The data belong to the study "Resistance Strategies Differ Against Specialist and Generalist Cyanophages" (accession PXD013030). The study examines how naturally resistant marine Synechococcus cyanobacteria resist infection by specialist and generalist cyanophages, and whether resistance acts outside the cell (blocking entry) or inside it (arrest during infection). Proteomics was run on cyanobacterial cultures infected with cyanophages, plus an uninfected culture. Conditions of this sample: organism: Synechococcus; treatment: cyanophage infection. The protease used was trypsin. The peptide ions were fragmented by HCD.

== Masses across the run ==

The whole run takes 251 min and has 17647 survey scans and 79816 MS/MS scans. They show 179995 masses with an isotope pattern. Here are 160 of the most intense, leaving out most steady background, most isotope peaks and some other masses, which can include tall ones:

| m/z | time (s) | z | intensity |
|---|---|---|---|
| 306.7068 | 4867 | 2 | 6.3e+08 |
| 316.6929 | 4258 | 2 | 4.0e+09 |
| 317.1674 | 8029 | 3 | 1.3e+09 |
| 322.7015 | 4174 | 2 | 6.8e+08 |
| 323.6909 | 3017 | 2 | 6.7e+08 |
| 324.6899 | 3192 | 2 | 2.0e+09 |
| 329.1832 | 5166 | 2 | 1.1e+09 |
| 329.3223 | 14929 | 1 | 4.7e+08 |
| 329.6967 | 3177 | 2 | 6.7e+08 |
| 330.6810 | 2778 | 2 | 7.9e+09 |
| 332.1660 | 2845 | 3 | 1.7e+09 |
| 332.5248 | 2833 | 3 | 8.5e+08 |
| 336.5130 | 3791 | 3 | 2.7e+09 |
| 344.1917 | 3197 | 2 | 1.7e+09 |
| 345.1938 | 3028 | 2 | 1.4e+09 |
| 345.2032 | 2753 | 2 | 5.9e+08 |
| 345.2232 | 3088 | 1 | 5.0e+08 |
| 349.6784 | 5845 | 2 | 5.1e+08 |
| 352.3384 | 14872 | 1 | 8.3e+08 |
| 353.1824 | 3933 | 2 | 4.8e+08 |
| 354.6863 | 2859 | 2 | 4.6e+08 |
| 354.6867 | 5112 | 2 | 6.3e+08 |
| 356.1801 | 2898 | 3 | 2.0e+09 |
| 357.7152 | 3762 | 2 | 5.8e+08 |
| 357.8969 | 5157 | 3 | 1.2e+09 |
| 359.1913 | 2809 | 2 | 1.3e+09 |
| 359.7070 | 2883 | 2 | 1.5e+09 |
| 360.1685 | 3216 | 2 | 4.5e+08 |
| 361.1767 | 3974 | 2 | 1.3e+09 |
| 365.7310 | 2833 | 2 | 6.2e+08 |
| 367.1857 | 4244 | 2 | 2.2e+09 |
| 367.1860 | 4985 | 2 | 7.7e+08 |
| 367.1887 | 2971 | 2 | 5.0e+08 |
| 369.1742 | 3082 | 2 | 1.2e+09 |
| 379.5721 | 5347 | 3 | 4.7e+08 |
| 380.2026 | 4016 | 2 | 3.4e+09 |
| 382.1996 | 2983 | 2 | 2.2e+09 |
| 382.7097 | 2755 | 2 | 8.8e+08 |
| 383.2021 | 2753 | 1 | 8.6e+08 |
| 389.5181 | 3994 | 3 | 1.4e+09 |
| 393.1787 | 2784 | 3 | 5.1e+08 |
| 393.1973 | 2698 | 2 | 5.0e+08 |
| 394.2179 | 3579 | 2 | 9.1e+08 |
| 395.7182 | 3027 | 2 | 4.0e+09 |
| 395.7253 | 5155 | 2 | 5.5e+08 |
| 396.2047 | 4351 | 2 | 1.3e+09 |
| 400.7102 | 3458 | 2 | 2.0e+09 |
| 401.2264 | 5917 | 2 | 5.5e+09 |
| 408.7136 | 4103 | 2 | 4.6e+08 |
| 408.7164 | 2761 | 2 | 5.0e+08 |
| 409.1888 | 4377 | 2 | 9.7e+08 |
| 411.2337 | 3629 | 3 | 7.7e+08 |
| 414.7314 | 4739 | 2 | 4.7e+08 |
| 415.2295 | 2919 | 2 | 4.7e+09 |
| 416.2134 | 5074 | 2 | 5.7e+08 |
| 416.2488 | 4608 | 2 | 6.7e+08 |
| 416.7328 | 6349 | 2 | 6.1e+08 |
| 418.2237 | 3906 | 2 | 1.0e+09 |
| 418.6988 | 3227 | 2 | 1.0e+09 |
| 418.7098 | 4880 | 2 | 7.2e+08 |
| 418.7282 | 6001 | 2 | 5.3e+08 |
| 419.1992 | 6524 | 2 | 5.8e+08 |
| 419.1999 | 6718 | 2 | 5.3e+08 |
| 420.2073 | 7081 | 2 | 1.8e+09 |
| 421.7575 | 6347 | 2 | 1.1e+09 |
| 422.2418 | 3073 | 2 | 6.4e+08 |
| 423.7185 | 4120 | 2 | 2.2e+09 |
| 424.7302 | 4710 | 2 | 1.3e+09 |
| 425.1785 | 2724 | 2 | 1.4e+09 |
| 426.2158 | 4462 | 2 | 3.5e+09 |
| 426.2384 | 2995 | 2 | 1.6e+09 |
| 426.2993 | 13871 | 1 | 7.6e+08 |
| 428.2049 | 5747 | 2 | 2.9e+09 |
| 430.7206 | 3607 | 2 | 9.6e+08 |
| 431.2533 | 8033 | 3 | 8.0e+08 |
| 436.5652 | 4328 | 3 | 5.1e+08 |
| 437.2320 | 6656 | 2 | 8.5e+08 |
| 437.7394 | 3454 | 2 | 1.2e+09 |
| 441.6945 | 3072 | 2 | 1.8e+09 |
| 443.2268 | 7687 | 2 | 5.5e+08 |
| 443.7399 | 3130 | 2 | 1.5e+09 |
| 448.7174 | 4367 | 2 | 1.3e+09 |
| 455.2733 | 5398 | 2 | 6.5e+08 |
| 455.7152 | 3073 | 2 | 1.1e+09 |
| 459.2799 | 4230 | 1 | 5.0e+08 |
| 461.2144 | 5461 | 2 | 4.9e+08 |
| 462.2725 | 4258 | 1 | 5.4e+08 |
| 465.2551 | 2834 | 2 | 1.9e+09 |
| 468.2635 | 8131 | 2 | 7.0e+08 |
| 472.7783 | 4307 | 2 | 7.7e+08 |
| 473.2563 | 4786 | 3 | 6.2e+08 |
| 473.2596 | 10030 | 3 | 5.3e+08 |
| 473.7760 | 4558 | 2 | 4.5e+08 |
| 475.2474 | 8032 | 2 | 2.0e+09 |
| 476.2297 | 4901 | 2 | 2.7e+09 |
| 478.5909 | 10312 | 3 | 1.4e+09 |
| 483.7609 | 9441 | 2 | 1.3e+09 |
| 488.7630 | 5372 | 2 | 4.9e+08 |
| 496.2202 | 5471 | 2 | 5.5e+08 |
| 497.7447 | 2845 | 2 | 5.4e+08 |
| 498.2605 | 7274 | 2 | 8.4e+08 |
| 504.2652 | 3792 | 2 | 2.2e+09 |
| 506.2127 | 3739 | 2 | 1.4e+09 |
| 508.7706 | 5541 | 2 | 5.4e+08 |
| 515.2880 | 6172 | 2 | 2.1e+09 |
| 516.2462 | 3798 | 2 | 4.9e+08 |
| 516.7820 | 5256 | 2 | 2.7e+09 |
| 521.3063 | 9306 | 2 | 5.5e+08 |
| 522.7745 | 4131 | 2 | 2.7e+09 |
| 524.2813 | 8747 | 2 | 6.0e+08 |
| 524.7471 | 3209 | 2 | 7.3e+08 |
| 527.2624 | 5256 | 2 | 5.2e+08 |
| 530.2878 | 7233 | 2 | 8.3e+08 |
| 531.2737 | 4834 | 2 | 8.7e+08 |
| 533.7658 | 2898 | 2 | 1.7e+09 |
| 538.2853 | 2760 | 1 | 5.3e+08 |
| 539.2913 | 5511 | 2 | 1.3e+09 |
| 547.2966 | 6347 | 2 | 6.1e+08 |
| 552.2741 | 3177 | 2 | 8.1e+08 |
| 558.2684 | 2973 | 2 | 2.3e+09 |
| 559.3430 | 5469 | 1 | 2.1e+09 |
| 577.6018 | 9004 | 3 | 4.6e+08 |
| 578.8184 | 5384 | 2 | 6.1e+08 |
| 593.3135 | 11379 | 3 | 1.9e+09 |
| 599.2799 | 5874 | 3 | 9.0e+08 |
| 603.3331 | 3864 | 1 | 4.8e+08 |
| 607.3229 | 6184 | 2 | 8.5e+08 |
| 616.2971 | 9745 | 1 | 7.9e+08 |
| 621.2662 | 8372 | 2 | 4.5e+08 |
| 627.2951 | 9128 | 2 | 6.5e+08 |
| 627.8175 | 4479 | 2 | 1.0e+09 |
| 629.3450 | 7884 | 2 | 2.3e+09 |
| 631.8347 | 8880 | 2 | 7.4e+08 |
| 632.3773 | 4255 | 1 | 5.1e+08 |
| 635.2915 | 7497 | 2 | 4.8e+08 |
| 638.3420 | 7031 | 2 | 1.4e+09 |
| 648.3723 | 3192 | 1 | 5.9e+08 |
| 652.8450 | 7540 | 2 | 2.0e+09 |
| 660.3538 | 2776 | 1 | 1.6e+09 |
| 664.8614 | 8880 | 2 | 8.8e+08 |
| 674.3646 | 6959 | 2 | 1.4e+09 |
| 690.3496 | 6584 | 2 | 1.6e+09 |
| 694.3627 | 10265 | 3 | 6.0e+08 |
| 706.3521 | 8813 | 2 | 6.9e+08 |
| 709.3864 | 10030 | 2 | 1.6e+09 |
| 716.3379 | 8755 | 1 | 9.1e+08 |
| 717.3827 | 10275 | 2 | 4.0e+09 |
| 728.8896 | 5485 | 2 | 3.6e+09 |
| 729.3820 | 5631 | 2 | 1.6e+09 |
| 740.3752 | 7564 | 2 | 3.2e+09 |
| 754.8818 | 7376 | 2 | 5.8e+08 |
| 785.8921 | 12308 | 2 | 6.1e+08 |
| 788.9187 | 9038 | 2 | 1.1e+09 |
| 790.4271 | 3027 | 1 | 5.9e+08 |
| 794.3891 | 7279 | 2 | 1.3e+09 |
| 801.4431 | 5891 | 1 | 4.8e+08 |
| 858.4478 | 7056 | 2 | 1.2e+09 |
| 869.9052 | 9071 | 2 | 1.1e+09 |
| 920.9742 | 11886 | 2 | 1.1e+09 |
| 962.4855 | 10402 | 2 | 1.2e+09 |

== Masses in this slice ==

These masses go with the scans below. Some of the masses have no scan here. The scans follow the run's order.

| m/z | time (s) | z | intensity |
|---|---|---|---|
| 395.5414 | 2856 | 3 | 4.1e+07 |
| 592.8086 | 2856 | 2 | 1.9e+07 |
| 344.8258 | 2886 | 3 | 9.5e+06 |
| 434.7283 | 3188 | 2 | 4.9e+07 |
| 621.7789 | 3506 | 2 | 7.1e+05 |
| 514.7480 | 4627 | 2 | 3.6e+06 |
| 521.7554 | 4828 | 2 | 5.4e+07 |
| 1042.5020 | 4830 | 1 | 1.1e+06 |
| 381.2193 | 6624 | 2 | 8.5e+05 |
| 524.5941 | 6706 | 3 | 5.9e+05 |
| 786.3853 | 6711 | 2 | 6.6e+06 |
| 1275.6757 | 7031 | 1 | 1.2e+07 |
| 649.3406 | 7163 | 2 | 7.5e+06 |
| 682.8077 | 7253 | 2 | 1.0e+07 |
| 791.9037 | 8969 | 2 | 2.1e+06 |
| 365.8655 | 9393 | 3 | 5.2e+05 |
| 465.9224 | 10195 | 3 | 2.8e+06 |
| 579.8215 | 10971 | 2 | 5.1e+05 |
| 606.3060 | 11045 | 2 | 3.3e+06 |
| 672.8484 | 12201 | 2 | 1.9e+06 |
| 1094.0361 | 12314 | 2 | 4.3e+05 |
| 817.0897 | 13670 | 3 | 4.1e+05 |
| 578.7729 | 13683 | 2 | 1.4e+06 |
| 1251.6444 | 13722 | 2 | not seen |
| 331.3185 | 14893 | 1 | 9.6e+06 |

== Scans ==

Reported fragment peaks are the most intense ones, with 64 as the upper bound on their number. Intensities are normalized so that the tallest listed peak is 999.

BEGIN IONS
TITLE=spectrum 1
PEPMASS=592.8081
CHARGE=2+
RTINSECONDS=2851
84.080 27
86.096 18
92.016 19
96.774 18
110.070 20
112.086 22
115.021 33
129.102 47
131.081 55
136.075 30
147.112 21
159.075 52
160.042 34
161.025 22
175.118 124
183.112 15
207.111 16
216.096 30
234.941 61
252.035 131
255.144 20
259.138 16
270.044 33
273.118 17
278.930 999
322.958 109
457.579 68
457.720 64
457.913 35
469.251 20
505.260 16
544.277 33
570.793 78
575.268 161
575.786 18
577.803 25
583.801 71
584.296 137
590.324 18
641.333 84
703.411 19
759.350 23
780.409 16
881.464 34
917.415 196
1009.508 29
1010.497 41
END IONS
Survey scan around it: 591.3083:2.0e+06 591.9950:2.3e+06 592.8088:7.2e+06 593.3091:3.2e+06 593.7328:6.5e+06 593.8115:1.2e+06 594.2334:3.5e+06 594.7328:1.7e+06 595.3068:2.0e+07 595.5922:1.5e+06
Peaks accounted for: 112.086 is immonium R-NH3; 131.081 is a2; 159.075 is b2; 175.118 is y1; 216.096 is b3; 505.260 is y10-NH3²⁺; 544.277 is b6; 583.801 is p-H2O²⁺; 584.296 is p-NH3²⁺; 641.333 is b7; 780.409 is y7-NH3; 1009.508 is y10-NH3; 1010.497 is b11
Candidate peptides: {"SAGATRPTGPNR": "80%", "none of these": "20%"}

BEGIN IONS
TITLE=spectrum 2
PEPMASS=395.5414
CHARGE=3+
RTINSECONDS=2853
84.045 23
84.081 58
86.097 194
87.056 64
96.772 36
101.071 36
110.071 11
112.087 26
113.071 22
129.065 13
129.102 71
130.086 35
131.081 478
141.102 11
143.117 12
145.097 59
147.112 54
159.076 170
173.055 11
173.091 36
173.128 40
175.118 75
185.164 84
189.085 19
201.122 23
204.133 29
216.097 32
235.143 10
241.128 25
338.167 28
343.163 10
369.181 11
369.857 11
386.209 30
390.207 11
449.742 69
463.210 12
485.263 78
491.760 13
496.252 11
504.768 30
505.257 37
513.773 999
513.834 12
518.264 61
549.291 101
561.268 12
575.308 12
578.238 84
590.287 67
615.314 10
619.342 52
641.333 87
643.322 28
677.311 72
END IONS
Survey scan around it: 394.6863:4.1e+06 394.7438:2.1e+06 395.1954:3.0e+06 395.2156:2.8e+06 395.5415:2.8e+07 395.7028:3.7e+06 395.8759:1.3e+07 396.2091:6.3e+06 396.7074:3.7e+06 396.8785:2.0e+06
Peaks accounted for: 87.056 is immonium N; 101.071 is AG-CO internal; 112.087 is immonium R-NH3; 129.065 is AG internal; 131.081 is a2; 145.097 is AT-CO internal; 159.076 is b2; 173.091 is AT internal; 175.118 is y1; 216.097 is b3; 386.209 is y3; 449.742 is y8²⁺; 485.263 is y9²⁺; 504.768 is y10-H2O²⁺; 505.257 is y10-NH3²⁺; 513.773 is y10²⁺; 549.291 is y11²⁺; 641.333 is b7
Candidate peptides: {"SAGATRPTGPNR": "99%"}

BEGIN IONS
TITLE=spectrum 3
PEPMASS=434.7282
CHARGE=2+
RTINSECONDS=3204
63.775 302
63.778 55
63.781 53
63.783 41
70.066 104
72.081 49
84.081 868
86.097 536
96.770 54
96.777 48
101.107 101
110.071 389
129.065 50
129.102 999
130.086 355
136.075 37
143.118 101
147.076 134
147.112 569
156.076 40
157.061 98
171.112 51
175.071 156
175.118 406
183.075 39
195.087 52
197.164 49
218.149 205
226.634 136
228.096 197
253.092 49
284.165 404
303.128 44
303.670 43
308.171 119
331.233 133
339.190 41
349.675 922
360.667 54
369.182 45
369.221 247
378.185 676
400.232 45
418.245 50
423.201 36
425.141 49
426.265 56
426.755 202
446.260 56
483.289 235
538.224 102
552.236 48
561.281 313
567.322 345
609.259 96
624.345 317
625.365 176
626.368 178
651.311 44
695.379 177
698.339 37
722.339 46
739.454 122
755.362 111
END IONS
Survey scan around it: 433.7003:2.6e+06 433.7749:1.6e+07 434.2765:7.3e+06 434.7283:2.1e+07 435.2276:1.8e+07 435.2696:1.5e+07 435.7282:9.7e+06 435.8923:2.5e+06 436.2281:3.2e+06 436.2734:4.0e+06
Peaks accounted for: 84.081 is immonium K-NH3; 86.097 is immonium L/I; 101.107 is immonium K; 110.071 is immonium H; 129.102 is y1-H2O; 130.086 is y1-NH3; 143.118 is a2; 147.112 is y1; 171.112 is b2; 195.087 is GH internal; 218.149 is y2; 253.092 is HN[Deamidated] internal; 308.171 is b3; 331.233 is y3; 349.675 is y6²⁺; 369.182 is y7-H2O²⁺; 378.185 is y7²⁺; 423.201 is b4; 425.141 is GHN[Deamidated]D internal; 446.260 is y4; 538.224 is b5; 561.281 is y5; 651.311 is b6; 698.339 is y6; 722.339 is b7; 755.362 is y7
Candidate peptides: {"LGHN[Deamidated]DLAK": "99%"}

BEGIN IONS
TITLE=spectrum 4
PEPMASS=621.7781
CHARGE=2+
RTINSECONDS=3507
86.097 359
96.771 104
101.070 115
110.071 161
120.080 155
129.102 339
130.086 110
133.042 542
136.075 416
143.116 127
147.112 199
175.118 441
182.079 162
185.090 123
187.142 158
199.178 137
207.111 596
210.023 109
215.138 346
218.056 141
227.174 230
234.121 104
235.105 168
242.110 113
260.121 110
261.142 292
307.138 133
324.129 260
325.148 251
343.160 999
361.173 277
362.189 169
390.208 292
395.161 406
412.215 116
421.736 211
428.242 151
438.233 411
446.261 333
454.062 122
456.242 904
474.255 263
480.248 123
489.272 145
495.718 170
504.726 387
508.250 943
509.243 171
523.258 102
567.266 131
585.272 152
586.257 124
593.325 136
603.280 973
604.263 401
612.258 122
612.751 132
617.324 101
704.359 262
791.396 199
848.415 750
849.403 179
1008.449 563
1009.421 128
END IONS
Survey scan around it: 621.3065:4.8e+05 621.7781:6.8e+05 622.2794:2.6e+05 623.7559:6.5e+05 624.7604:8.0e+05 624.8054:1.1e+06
Peaks accounted for: 101.070 is immonium Q; 133.042 is immonium C(cam); 136.075 is immonium Y; 175.118 is y1; 207.111 is a2; 235.105 is b2; 390.208 is y3; 489.272 is y4; 495.718 is y9-H2O²⁺; 504.726 is y9²⁺; 586.257 is y10²⁺; 617.324 is y5; 704.359 is y6; 791.396 is y7; 848.415 is y8; 1008.449 is y9
Candidate peptides: {"AYC[Carbamidomethyl]GSSQVSQR": "99%"}

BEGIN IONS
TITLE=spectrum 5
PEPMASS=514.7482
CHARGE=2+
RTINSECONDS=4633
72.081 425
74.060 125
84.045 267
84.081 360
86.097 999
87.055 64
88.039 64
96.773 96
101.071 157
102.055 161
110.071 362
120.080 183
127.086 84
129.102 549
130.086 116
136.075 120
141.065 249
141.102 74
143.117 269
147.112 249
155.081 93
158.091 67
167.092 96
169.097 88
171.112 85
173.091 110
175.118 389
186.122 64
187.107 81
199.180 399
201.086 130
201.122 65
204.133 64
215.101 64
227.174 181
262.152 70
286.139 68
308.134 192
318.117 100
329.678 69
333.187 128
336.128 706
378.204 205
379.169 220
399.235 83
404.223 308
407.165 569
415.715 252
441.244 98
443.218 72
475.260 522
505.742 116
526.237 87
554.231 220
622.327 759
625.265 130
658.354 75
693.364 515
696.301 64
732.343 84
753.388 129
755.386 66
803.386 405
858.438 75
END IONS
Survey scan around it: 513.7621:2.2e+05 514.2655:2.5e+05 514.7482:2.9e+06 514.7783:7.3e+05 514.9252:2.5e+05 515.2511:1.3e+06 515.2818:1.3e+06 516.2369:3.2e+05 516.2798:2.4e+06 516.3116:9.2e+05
Peaks accounted for: 84.045 is a1; 101.071 is immonium Q; 110.071 is immonium H; 120.080 is immonium F; 158.091 is y1-NH3; 175.118 is y1; 262.152 is y2; 308.134 is a3; 318.117 is b3-H2O; 333.187 is y3; 336.128 is b3; 379.169 is a4; 404.223 is y4; 407.165 is b4; 415.715 is y8²⁺; 475.260 is y5; 505.742 is p-H2O²⁺; 526.237 is a5; 554.231 is b5; 622.327 is y6; 625.265 is b6; 693.364 is y7; 696.301 is b7
Candidate peptides: {"[Gln->pyro-Glu]-QSHAFAAASR": "99%"}

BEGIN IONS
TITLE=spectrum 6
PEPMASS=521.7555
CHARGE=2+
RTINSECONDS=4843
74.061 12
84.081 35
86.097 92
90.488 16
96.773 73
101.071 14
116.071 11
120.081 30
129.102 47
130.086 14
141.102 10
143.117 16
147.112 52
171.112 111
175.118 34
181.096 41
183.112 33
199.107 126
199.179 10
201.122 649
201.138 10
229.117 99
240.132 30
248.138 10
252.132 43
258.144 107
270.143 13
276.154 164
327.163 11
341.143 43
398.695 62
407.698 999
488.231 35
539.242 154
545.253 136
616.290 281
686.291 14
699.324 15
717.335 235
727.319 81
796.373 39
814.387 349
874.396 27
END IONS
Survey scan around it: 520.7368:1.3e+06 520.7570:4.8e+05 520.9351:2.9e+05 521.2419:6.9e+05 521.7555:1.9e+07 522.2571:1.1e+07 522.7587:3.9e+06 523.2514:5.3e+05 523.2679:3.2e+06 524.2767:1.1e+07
Peaks accounted for: 74.061 is immonium T; 84.081 is immonium K-NH3; 86.097 is immonium L/I; 129.102 is y1-H2O; 130.086 is y1-NH3; 147.112 is y1; 171.112 is PT-CO internal; 181.096 is PT-H2O internal; 199.107 is PT internal; 201.122 is a2; 229.117 is b2; 252.132 is PTA-H2O internal; 258.144 is y2-H2O; 270.143 is PTA internal; 276.154 is y2; 327.163 is PTAG internal; 341.143 is AGPD internal; 398.695 is y8-H2O²⁺; 407.698 is y8²⁺; 488.231 is y4; 539.242 is PTAGPD internal; 545.253 is y5; 616.290 is y6; 699.324 is y7-H2O; 717.335 is y7; 796.373 is y8-H2O; 814.387 is y8
Candidate peptides: {"DLPTAGPDEK": "99%"}

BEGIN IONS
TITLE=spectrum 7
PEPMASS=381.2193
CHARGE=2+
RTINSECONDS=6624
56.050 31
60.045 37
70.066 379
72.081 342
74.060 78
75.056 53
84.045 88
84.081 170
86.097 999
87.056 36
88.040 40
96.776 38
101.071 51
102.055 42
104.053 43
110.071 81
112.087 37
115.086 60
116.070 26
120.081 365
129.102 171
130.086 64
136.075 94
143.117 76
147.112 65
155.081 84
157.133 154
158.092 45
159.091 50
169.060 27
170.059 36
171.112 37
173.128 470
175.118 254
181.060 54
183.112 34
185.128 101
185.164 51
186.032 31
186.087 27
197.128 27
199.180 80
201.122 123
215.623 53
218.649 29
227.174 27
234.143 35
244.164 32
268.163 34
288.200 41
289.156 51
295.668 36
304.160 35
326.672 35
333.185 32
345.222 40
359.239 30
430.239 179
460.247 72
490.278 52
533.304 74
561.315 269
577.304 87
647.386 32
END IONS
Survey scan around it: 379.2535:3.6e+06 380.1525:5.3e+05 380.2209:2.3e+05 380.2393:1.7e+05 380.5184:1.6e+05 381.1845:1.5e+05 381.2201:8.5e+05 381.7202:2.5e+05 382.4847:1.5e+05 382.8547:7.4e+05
Peaks accounted for: 60.045 is a1; 86.097 is immonium L/I; 104.053 is immonium M; 112.087 is immonium R-NH3; 158.092 is y1-NH3; 173.128 is a2; 175.118 is y1; 183.112 is b2-H2O; 201.122 is b2; 244.164 is a3; 288.200 is y2; 359.239 is y3; 490.278 is y4; 561.315 is y5
Candidate peptides: {"SIAMALR": "98%"}

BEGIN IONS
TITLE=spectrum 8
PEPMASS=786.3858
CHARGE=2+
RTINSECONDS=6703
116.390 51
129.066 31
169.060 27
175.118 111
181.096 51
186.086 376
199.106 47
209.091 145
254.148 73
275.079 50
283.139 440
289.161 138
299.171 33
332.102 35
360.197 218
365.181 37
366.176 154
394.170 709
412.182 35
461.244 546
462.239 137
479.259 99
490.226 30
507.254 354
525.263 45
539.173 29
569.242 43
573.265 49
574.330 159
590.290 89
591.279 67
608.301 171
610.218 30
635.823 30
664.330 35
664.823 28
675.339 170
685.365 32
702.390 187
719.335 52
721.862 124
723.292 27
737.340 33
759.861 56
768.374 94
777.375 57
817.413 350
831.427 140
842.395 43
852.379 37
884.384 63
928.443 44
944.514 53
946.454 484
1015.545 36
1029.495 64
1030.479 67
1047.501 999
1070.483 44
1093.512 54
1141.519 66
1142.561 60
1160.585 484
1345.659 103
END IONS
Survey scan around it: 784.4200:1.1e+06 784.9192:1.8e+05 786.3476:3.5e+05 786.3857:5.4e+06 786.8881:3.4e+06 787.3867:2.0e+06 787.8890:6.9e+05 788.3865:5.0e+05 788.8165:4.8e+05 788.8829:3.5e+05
Peaks accounted for: 175.118 is y1; 186.086 is GQ internal; 199.106 is a2; 209.091 is b2-H2O; 283.139 is PGQ internal; 289.161 is y2; 299.171 is GQL internal; 360.197 is y3; 394.170 is b4-H2O; 412.182 is b4; 461.244 is y4; 507.254 is b5-H2O; 525.263 is b5; 574.330 is y5; 608.301 is b6-H2O; 635.823 is y11-H2O²⁺; 664.330 is y12-H2O²⁺; 664.823 is y12-NH3²⁺; 685.365 is y6-NH3; 702.390 is y6; 721.862 is y13²⁺; 737.340 is b7-H2O; 777.375 is p-H2O²⁺; 817.413 is y7; 928.443 is y8-H2O; 946.454 is y8; 1029.495 is y9-H2O; 1030.479 is y9-NH3; 1047.501 is y9; 1093.512 is b10-H2O; 1160.585 is y10; 1345.659 is y12
Candidate peptides: {"EPGQLTEDQITANR": "99%"}

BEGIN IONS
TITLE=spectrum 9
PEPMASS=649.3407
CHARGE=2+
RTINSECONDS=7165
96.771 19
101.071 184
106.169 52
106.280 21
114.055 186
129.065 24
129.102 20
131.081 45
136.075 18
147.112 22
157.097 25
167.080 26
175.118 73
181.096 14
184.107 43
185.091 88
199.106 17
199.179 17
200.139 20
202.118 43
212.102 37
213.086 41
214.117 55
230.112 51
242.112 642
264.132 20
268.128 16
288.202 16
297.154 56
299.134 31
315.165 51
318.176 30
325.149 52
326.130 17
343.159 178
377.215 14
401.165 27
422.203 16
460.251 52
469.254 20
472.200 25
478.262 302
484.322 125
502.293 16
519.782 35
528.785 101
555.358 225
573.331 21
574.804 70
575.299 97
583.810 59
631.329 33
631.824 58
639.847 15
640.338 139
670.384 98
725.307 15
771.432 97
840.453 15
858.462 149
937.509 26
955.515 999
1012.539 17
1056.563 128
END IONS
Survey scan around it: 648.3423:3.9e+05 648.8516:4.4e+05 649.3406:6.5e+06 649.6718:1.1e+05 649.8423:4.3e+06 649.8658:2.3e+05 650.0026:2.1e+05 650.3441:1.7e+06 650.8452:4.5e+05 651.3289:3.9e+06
Peaks accounted for: 101.071 is immonium Q; 114.055 is b1; 157.097 is PS-CO internal; 167.080 is PS-H2O internal; 175.118 is y1; 181.096 is TP-H2O internal; 185.091 is PS internal; 199.106 is TP internal; 202.118 is QT-CO internal; 212.102 is QT-H2O internal; 214.117 is a2; 230.112 is QT internal; 242.112 is b2; 288.202 is y2; 315.165 is a3; 325.149 is b3-H2O; 326.130 is b3-NH3; 343.159 is b3; 377.215 is y7-H2O²⁺; 401.165 is PSTD internal; 422.203 is b4-H2O; 469.254 is y9-H2O²⁺; 472.200 is PSTDA internal; 478.262 is y9²⁺; 484.322 is y4; 519.782 is y10-H2O²⁺; 528.785 is y10²⁺; 555.358 is y5; 583.810 is y11-H2O²⁺; 640.338 is p-H2O²⁺; 670.384 is y6; 725.307 is b7-H2O; 771.432 is y7; 840.453 is y8-H2O; 858.462 is y8; 937.509 is y9-H2O; 955.515 is y9; 1056.563 is y10
Candidate peptides: {"[Acetyl]-AQTPSTDAPVIR": "99%"}

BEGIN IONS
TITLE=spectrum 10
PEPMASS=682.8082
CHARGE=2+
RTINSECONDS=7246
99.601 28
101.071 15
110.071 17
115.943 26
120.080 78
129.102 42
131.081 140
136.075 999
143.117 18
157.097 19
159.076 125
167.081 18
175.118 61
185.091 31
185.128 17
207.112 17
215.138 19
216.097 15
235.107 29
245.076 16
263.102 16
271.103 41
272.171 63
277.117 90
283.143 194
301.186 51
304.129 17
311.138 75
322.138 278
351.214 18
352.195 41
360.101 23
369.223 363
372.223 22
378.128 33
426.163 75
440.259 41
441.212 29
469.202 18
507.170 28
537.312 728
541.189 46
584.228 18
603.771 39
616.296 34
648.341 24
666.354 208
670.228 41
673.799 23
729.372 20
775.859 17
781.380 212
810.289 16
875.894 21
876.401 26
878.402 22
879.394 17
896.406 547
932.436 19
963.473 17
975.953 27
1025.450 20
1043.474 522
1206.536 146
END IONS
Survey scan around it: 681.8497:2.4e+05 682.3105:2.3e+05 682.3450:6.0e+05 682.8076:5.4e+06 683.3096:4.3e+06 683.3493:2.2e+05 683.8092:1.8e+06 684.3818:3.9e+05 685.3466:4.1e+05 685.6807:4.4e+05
Peaks accounted for: 120.080 is immonium F; 131.081 is a2; 136.075 is immonium Y; 159.076 is b2; 175.118 is y1; 207.112 is AY-CO internal; 235.107 is AY internal; 245.076 is DE internal; 263.102 is FD internal; 272.171 is y2; 283.143 is YF-CO internal; 304.129 is b3-H2O; 311.138 is YF internal; 322.138 is b3; 351.214 is y3-H2O; 352.195 is y3-NH3; 360.101 is DDE internal; 369.223 is y3; 378.128 is FDD internal; 426.163 is YFD internal; 440.259 is y4; 441.212 is a4; 469.202 is b4; 507.170 is FDDE internal; 537.312 is y5; 541.189 is YFDD internal; 584.228 is b5; 603.771 is y10²⁺; 648.341 is y6-H2O; 666.354 is y6; 673.799 is p-H2O²⁺; 781.380 is y7; 810.289 is b7-H2O; 878.402 is y8-H2O; 896.406 is y8; 1043.474 is y9; 1206.536 is y10
Candidate peptides: {"SAYFDDEPAPPR": "99%"}

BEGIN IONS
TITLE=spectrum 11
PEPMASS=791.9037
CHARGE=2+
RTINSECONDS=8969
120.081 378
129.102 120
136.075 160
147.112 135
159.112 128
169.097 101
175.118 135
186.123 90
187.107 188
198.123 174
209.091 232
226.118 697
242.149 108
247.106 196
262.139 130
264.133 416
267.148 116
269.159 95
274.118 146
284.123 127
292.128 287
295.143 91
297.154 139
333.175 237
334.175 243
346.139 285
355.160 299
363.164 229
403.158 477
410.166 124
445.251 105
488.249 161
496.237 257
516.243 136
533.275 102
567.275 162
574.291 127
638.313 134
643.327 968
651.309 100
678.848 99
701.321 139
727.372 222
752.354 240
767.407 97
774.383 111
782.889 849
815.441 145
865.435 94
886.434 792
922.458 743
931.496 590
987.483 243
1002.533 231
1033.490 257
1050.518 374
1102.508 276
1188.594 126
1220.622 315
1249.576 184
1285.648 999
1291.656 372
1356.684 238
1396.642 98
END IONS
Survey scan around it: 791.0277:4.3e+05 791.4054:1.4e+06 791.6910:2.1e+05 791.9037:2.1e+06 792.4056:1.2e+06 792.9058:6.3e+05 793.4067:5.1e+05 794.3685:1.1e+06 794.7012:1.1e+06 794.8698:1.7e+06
Peaks accounted for: 129.102 is y1-H2O; 136.075 is immonium Y; 147.112 is y1; 242.149 is LQ internal; 262.139 is y2; 264.133 is a2; 274.118 is b2-H2O; 292.128 is b2; 333.175 is y3; 346.139 is b3-NH3; 363.164 is b3; 403.158 is b4-NH3; 496.237 is y4; 516.243 is b5-NH3; 533.275 is b5; 567.275 is y5; 638.313 is y6; 701.321 is b7-NH3; 752.354 is y7; 782.889 is p-H2O²⁺; 865.435 is y8; 922.458 is y9; 1033.490 is y10-NH3; 1050.518 is y10; 1220.622 is y12; 1291.656 is y13
Candidate peptides: {"QYAGLQGLNAAYADK": "90%"}

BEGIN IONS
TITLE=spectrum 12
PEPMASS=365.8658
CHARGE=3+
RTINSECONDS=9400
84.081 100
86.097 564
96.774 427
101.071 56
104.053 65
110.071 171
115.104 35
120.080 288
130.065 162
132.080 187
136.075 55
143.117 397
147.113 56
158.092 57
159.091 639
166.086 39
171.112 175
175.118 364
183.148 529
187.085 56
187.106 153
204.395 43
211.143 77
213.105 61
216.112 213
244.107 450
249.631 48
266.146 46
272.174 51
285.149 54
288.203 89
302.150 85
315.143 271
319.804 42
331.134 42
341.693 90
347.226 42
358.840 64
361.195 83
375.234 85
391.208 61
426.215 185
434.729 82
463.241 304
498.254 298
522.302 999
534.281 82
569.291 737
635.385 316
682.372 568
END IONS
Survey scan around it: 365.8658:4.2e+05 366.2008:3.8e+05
Peaks accounted for: 86.097 is immonium L/I; 110.071 is immonium H; 143.117 is a2; 158.092 is y1-NH3; 159.091 is immonium W; 171.112 is b2; 175.118 is y1; 216.112 is GW-CO internal; 244.107 is GW internal; 249.631 is y3²⁺; 285.149 is y4²⁺; 315.143 is AGW internal; 341.693 is y5²⁺; 361.195 is y2; 426.215 is y6-NH3²⁺; 434.729 is y6²⁺; 463.241 is y7²⁺; 498.254 is y3; 569.291 is y4; 682.372 is y5
Candidate peptides: {"VAGWLAHWR": "99%"}

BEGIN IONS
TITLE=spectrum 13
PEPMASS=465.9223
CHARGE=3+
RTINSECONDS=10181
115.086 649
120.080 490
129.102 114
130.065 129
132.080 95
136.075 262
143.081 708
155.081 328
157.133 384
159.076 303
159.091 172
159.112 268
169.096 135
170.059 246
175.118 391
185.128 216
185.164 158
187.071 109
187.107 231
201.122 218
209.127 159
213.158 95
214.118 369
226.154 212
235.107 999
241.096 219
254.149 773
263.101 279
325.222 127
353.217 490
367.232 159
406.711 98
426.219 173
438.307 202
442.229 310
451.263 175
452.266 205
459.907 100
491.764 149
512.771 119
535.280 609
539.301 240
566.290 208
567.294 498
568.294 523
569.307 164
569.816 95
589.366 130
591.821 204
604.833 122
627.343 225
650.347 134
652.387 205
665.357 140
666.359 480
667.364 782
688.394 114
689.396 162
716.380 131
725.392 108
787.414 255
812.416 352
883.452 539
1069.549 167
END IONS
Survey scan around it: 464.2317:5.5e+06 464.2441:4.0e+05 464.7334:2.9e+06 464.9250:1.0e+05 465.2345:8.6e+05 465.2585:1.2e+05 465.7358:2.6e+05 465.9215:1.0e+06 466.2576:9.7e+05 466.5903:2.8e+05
Peaks accounted for: 115.086 is a2; 143.081 is b2; 175.118 is y1; 214.118 is b3; 406.711 is y6²⁺; 426.219 is y3; 442.229 is y7²⁺; 491.764 is y8²⁺; 535.280 is y9²⁺; 539.301 is y4; 591.821 is y10²⁺; 627.343 is y11²⁺; 652.387 is y5; 812.416 is y6; 883.452 is y7; 1069.549 is y9
Candidate peptides: {"AAALSVAC[Carbamidomethyl]LLNHR": "99%"}

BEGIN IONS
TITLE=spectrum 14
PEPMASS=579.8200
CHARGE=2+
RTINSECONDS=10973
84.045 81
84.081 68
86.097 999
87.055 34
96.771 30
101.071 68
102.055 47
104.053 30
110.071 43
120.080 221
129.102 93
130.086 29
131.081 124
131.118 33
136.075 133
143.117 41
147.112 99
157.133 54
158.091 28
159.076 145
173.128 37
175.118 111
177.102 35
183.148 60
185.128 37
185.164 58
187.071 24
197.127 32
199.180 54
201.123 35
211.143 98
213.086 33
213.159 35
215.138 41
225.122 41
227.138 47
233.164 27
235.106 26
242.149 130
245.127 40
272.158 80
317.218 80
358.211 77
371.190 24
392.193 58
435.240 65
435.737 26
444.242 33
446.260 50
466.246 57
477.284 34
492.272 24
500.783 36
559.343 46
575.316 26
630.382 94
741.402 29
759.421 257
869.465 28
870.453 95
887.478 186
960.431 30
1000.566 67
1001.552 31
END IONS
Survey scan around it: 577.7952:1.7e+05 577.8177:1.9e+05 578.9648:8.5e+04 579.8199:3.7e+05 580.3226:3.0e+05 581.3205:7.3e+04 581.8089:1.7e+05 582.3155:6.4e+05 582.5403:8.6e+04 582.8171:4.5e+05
Peaks accounted for: 84.045 is immonium E-H2O; 84.081 is immonium K-NH3; 86.097 is immonium L/I; 101.071 is immonium Q; 102.055 is immonium E; 129.102 is y1-H2O; 130.086 is y1-NH3; 131.081 is a2; 147.112 is y1; 157.133 is AL-CO internal; 159.076 is b2; 185.128 is AL internal; 187.071 is EG internal; 242.149 is LQ internal; 272.158 is b3; 317.218 is y3; 371.190 is LQE internal; 435.240 is y8-H2O²⁺; 444.242 is y8²⁺; 446.260 is y4; 492.272 is y9-NH3²⁺; 500.783 is y9²⁺; 559.343 is y5; 630.382 is y6; 741.402 is y7-H2O; 759.421 is y7; 869.465 is y8-H2O; 870.453 is y8-NH3; 887.478 is y8; 1000.566 is y9
Candidate peptides: {"SALQEALEGLK": "99%"}

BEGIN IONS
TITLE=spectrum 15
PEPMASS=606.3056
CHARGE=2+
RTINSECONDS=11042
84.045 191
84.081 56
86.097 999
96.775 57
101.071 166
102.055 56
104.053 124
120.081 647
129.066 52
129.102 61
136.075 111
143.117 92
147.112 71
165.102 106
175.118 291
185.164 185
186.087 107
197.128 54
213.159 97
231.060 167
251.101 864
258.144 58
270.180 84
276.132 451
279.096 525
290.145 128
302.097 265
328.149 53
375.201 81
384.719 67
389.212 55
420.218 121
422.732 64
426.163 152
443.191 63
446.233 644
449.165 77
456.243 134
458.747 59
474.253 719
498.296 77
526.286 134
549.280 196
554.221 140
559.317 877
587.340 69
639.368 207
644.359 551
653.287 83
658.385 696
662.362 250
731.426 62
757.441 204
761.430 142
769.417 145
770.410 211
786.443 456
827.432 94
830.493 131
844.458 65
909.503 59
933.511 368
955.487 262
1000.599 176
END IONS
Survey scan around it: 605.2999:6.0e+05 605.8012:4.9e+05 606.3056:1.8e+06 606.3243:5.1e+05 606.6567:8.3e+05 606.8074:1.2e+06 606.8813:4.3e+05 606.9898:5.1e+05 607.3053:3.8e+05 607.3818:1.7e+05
Peaks accounted for: 84.045 is immonium Q-NH3; 86.097 is immonium L/I; 101.071 is immonium Q; 120.081 is immonium F; 136.075 is immonium Y; 175.118 is y1; 185.164 is VL-CO internal; 213.159 is VL internal; 251.101 is a2; 270.180 is VLG internal; 276.132 is FQ internal; 279.096 is b2; 290.145 is y2; 375.201 is FQV internal; 384.719 is y7-H2O²⁺; 389.212 is y3; 426.163 is b3; 446.233 is y4; 458.747 is y8-NH3²⁺; 554.221 is b4; 559.317 is y5; 653.287 is b5; 658.385 is y6; 769.417 is y7-NH3; 786.443 is y7; 933.511 is y8
Candidate peptides: {"DYFQVLGVDR": "99%"}

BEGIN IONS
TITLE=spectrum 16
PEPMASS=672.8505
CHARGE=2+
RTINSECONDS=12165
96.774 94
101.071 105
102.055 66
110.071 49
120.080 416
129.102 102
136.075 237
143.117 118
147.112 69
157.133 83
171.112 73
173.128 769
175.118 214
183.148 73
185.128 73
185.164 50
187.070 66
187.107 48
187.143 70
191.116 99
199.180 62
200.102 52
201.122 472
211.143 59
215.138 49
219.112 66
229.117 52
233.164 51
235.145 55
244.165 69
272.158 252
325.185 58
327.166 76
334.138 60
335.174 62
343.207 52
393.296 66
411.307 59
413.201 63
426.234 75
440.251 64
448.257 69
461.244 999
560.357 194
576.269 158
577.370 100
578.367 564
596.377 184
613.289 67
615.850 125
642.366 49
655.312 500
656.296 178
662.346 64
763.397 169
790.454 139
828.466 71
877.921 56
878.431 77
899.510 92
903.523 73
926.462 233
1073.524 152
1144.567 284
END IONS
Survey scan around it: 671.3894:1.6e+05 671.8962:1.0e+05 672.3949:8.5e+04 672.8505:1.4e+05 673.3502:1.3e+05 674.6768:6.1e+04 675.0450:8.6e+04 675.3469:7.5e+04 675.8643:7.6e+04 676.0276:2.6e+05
Peaks accounted for: 120.080 is immonium F; 129.102 is y1-H2O; 136.075 is immonium Y; 147.112 is y1; 173.128 is a2; 201.122 is b2; 244.165 is a3; 272.158 is b3; 335.174 is y3; 448.257 is y4; 662.346 is y6; 763.397 is y7; 926.462 is y8; 1073.524 is y9; 1144.567 is y10
Candidate peptides: {"SIAFYTDVLGMK": "90%"}

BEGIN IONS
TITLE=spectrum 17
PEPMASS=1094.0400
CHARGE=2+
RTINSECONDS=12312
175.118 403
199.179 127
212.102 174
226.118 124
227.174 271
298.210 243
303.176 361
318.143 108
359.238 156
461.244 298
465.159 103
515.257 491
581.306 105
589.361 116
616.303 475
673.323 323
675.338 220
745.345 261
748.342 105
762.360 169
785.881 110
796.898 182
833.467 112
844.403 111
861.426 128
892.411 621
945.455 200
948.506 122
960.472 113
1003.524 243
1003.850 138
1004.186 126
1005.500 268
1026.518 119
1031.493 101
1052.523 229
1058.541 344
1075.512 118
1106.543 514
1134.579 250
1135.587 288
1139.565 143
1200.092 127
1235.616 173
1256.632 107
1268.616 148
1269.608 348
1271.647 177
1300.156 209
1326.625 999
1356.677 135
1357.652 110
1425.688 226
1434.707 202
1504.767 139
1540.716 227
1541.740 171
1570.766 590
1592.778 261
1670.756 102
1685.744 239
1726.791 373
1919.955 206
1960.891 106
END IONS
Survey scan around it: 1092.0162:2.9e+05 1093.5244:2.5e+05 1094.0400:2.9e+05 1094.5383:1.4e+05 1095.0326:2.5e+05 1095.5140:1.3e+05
Peaks accounted for: 175.118 is y1; 199.179 is a2; 227.174 is b2; 298.210 is b3; 303.176 is y2; 465.159 is YGED internal; 515.257 is y4; 616.303 is y5; 745.345 is y6; 762.360 is b7; 861.426 is b8; 892.411 is y7; 1005.500 is y8; 1106.543 is y9; 1269.608 is y10; 1326.625 is y11; 1425.688 is y12; 1540.716 is y13; 1726.791 is y15; 1960.891 is y17
Candidate peptides: {"LLAYGEDVGYTIFETPDQR": "90%"}

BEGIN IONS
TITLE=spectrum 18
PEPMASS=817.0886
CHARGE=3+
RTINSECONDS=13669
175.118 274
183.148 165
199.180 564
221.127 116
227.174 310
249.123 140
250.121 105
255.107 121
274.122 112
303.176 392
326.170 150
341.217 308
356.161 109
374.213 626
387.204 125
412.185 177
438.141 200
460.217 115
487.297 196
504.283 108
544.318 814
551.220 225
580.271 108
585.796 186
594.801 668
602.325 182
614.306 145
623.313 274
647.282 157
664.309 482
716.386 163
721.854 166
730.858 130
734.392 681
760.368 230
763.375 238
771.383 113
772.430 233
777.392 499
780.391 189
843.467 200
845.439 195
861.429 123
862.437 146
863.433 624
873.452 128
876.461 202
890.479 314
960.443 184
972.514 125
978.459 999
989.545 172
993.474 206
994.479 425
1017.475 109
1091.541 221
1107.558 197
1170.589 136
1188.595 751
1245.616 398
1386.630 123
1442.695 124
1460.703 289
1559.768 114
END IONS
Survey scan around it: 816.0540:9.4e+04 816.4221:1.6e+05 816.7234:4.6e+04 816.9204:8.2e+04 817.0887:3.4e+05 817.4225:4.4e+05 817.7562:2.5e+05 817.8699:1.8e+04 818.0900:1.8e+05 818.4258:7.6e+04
Peaks accounted for: 175.118 is y1; 199.180 is a2; 227.174 is b2; 274.122 is C[Carbamidomethyl]L internal; 303.176 is y3; 326.170 is PLD internal; 341.217 is b3; 374.213 is y4; 387.204 is C[Carbamidomethyl]LI internal; 438.141 is NYC[Carbamidomethyl] internal; 487.297 is y5; 504.283 is b4; 544.318 is y6; 585.796 is y11-H2O²⁺; 594.801 is y11²⁺; 614.306 is y12-H2O²⁺; 623.313 is y12²⁺; 647.282 is b5-NH3; 664.309 is b5; 721.854 is y15-H2O²⁺; 730.858 is y15²⁺; 734.392 is y7; 760.368 is b6-NH3; 771.383 is y16-H2O²⁺; 777.392 is b6; 780.391 is y16²⁺; 863.433 is y8; 873.452 is b7-NH3; 890.479 is b7; 960.443 is y9-H2O; 972.514 is b8-NH3; 978.459 is y9; 989.545 is b8; 1091.541 is y10; 1170.589 is y11-H2O; 1188.595 is y11; 1245.616 is y12; 1442.695 is y15-H2O; 1460.703 is y15; 1559.768 is y16
Candidate peptides: {"LINYC[Carbamidomethyl]LIVGGTGPLDEW[Trp->Kynurenin]GIAGAR": "90%"}

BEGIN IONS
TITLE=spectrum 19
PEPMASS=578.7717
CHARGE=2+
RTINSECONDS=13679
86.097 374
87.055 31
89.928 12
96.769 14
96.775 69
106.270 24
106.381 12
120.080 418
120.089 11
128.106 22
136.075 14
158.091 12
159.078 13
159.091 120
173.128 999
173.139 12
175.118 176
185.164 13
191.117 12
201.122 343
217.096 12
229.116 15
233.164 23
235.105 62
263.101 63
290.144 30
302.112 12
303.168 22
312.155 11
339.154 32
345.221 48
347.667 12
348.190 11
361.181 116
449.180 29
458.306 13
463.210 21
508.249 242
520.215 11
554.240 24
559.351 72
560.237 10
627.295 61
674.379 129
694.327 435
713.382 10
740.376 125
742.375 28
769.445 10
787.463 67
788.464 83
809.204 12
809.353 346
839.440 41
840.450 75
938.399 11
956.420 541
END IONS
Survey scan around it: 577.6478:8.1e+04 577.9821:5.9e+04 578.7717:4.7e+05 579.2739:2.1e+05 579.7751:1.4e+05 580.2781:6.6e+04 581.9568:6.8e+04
Peaks accounted for: 86.097 is immonium L/I; 120.080 is immonium F; 158.091 is y1-NH3; 159.091 is immonium W; 173.128 is a2; 175.118 is y1; 201.122 is b2; 235.105 is FD-CO internal; 263.101 is FD internal; 290.144 is y2; 302.112 is DW internal; 339.154 is y5-NH3²⁺; 347.667 is y5²⁺; 348.190 is b3; 361.181 is y3; 449.180 is FDW internal; 508.249 is y4; 520.215 is DWFA internal; 694.327 is y5; 809.353 is y6; 956.420 is y7
Candidate peptides: {"SLFDWFADR": "99%"}

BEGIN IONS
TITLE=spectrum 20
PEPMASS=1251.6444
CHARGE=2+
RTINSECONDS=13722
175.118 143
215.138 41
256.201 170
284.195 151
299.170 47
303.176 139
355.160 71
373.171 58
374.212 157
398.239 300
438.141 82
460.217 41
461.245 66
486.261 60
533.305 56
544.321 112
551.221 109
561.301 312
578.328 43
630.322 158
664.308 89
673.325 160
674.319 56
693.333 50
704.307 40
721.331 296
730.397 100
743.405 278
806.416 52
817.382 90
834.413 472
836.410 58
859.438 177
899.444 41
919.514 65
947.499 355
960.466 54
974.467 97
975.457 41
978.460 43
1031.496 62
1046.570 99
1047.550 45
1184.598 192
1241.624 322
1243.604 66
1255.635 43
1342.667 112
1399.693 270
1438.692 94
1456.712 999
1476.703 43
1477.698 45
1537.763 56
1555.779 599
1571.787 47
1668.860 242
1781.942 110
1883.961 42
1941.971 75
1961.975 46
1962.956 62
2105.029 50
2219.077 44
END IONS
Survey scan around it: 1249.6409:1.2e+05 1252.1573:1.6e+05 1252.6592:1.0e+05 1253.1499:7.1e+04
Against scan 18, this peptide measures about 53.03 Da heavier. Shared peaks include scan 18's y1, y3, y4 and y6. Shifted by that mass: scan 18's y11 to 1241.624 (y12 here).
Peaks accounted for: 175.118 is y1; 256.201 is a2; 284.195 is b2; 299.170 is GIAG internal; 303.176 is y3; 374.212 is y4; 398.239 is b3; 438.141 is NYC[Carbamidomethyl] internal; 533.305 is a4; 544.321 is y6; 561.301 is b4; 693.333 is a5; 704.307 is b5-NH3; 721.331 is b5; 730.397 is y7; 806.416 is a6; 817.382 is b6-NH3; 834.413 is b6; 859.438 is y8; 947.499 is b7; 974.467 is y9; 1046.570 is b8; 1184.598 is y11; 1241.624 is y12; 1342.667 is y13; 1399.693 is y14; 1438.692 is y15-H2O; 1456.712 is y15; 1537.763 is y16-H2O; 1555.779 is y16; 1668.860 is y17; 1781.942 is y18; 1941.971 is y19; 2105.029 is y20; 2219.077 is y21
Candidate peptides: {"[Carbamidomethyl]-LINYC[Carbamidomethyl]LIVGGTGPLDEWGIAGAR": "70%", "none of these": "30%"}

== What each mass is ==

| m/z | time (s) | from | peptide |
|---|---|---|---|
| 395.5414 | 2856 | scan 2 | SAGATRPTGPNR |
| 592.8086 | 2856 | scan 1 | SAGATRPTGPNR (uncertain) |
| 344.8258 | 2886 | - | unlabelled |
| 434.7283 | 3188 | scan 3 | LGHN[Deamidated]DLAK |
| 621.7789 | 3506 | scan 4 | AYC[Carbamidomethyl]GSSQVSQR |
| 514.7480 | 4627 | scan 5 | [Gln->pyro-Glu]-QSHAFAAASR |
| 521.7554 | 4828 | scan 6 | DLPTAGPDEK |
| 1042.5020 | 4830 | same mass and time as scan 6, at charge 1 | DLPTAGPDEK |
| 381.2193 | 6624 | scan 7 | SIAMALR |
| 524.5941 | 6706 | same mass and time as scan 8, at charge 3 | EPGQLTEDQITANR |
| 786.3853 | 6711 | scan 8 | EPGQLTEDQITANR |
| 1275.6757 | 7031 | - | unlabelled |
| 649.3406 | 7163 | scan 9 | [Acetyl]-AQTPSTDAPVIR |
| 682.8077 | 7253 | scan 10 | SAYFDDEPAPPR |
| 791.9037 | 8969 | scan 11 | QYAGLQGLNAAYADK |
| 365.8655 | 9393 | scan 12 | VAGWLAHWR |
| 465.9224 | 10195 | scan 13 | AAALSVAC[Carbamidomethyl]LLNHR |
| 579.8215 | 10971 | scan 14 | SALQEALEGLK |
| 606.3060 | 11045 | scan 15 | DYFQVLGVDR |
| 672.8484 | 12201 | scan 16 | SIAFYTDVLGMK |
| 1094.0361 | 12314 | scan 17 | LLAYGEDVGYTIFETPDQR |
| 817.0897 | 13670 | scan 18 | LINYC[Carbamidomethyl]LIVGGTGPLDEW[Trp->Kynurenin]GIAGAR |
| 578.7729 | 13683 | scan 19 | SLFDWFADR |
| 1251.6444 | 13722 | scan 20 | [Carbamidomethyl]-LINYC[Carbamidomethyl]LIVGGTGPLDEWGIAGAR (uncertain) |
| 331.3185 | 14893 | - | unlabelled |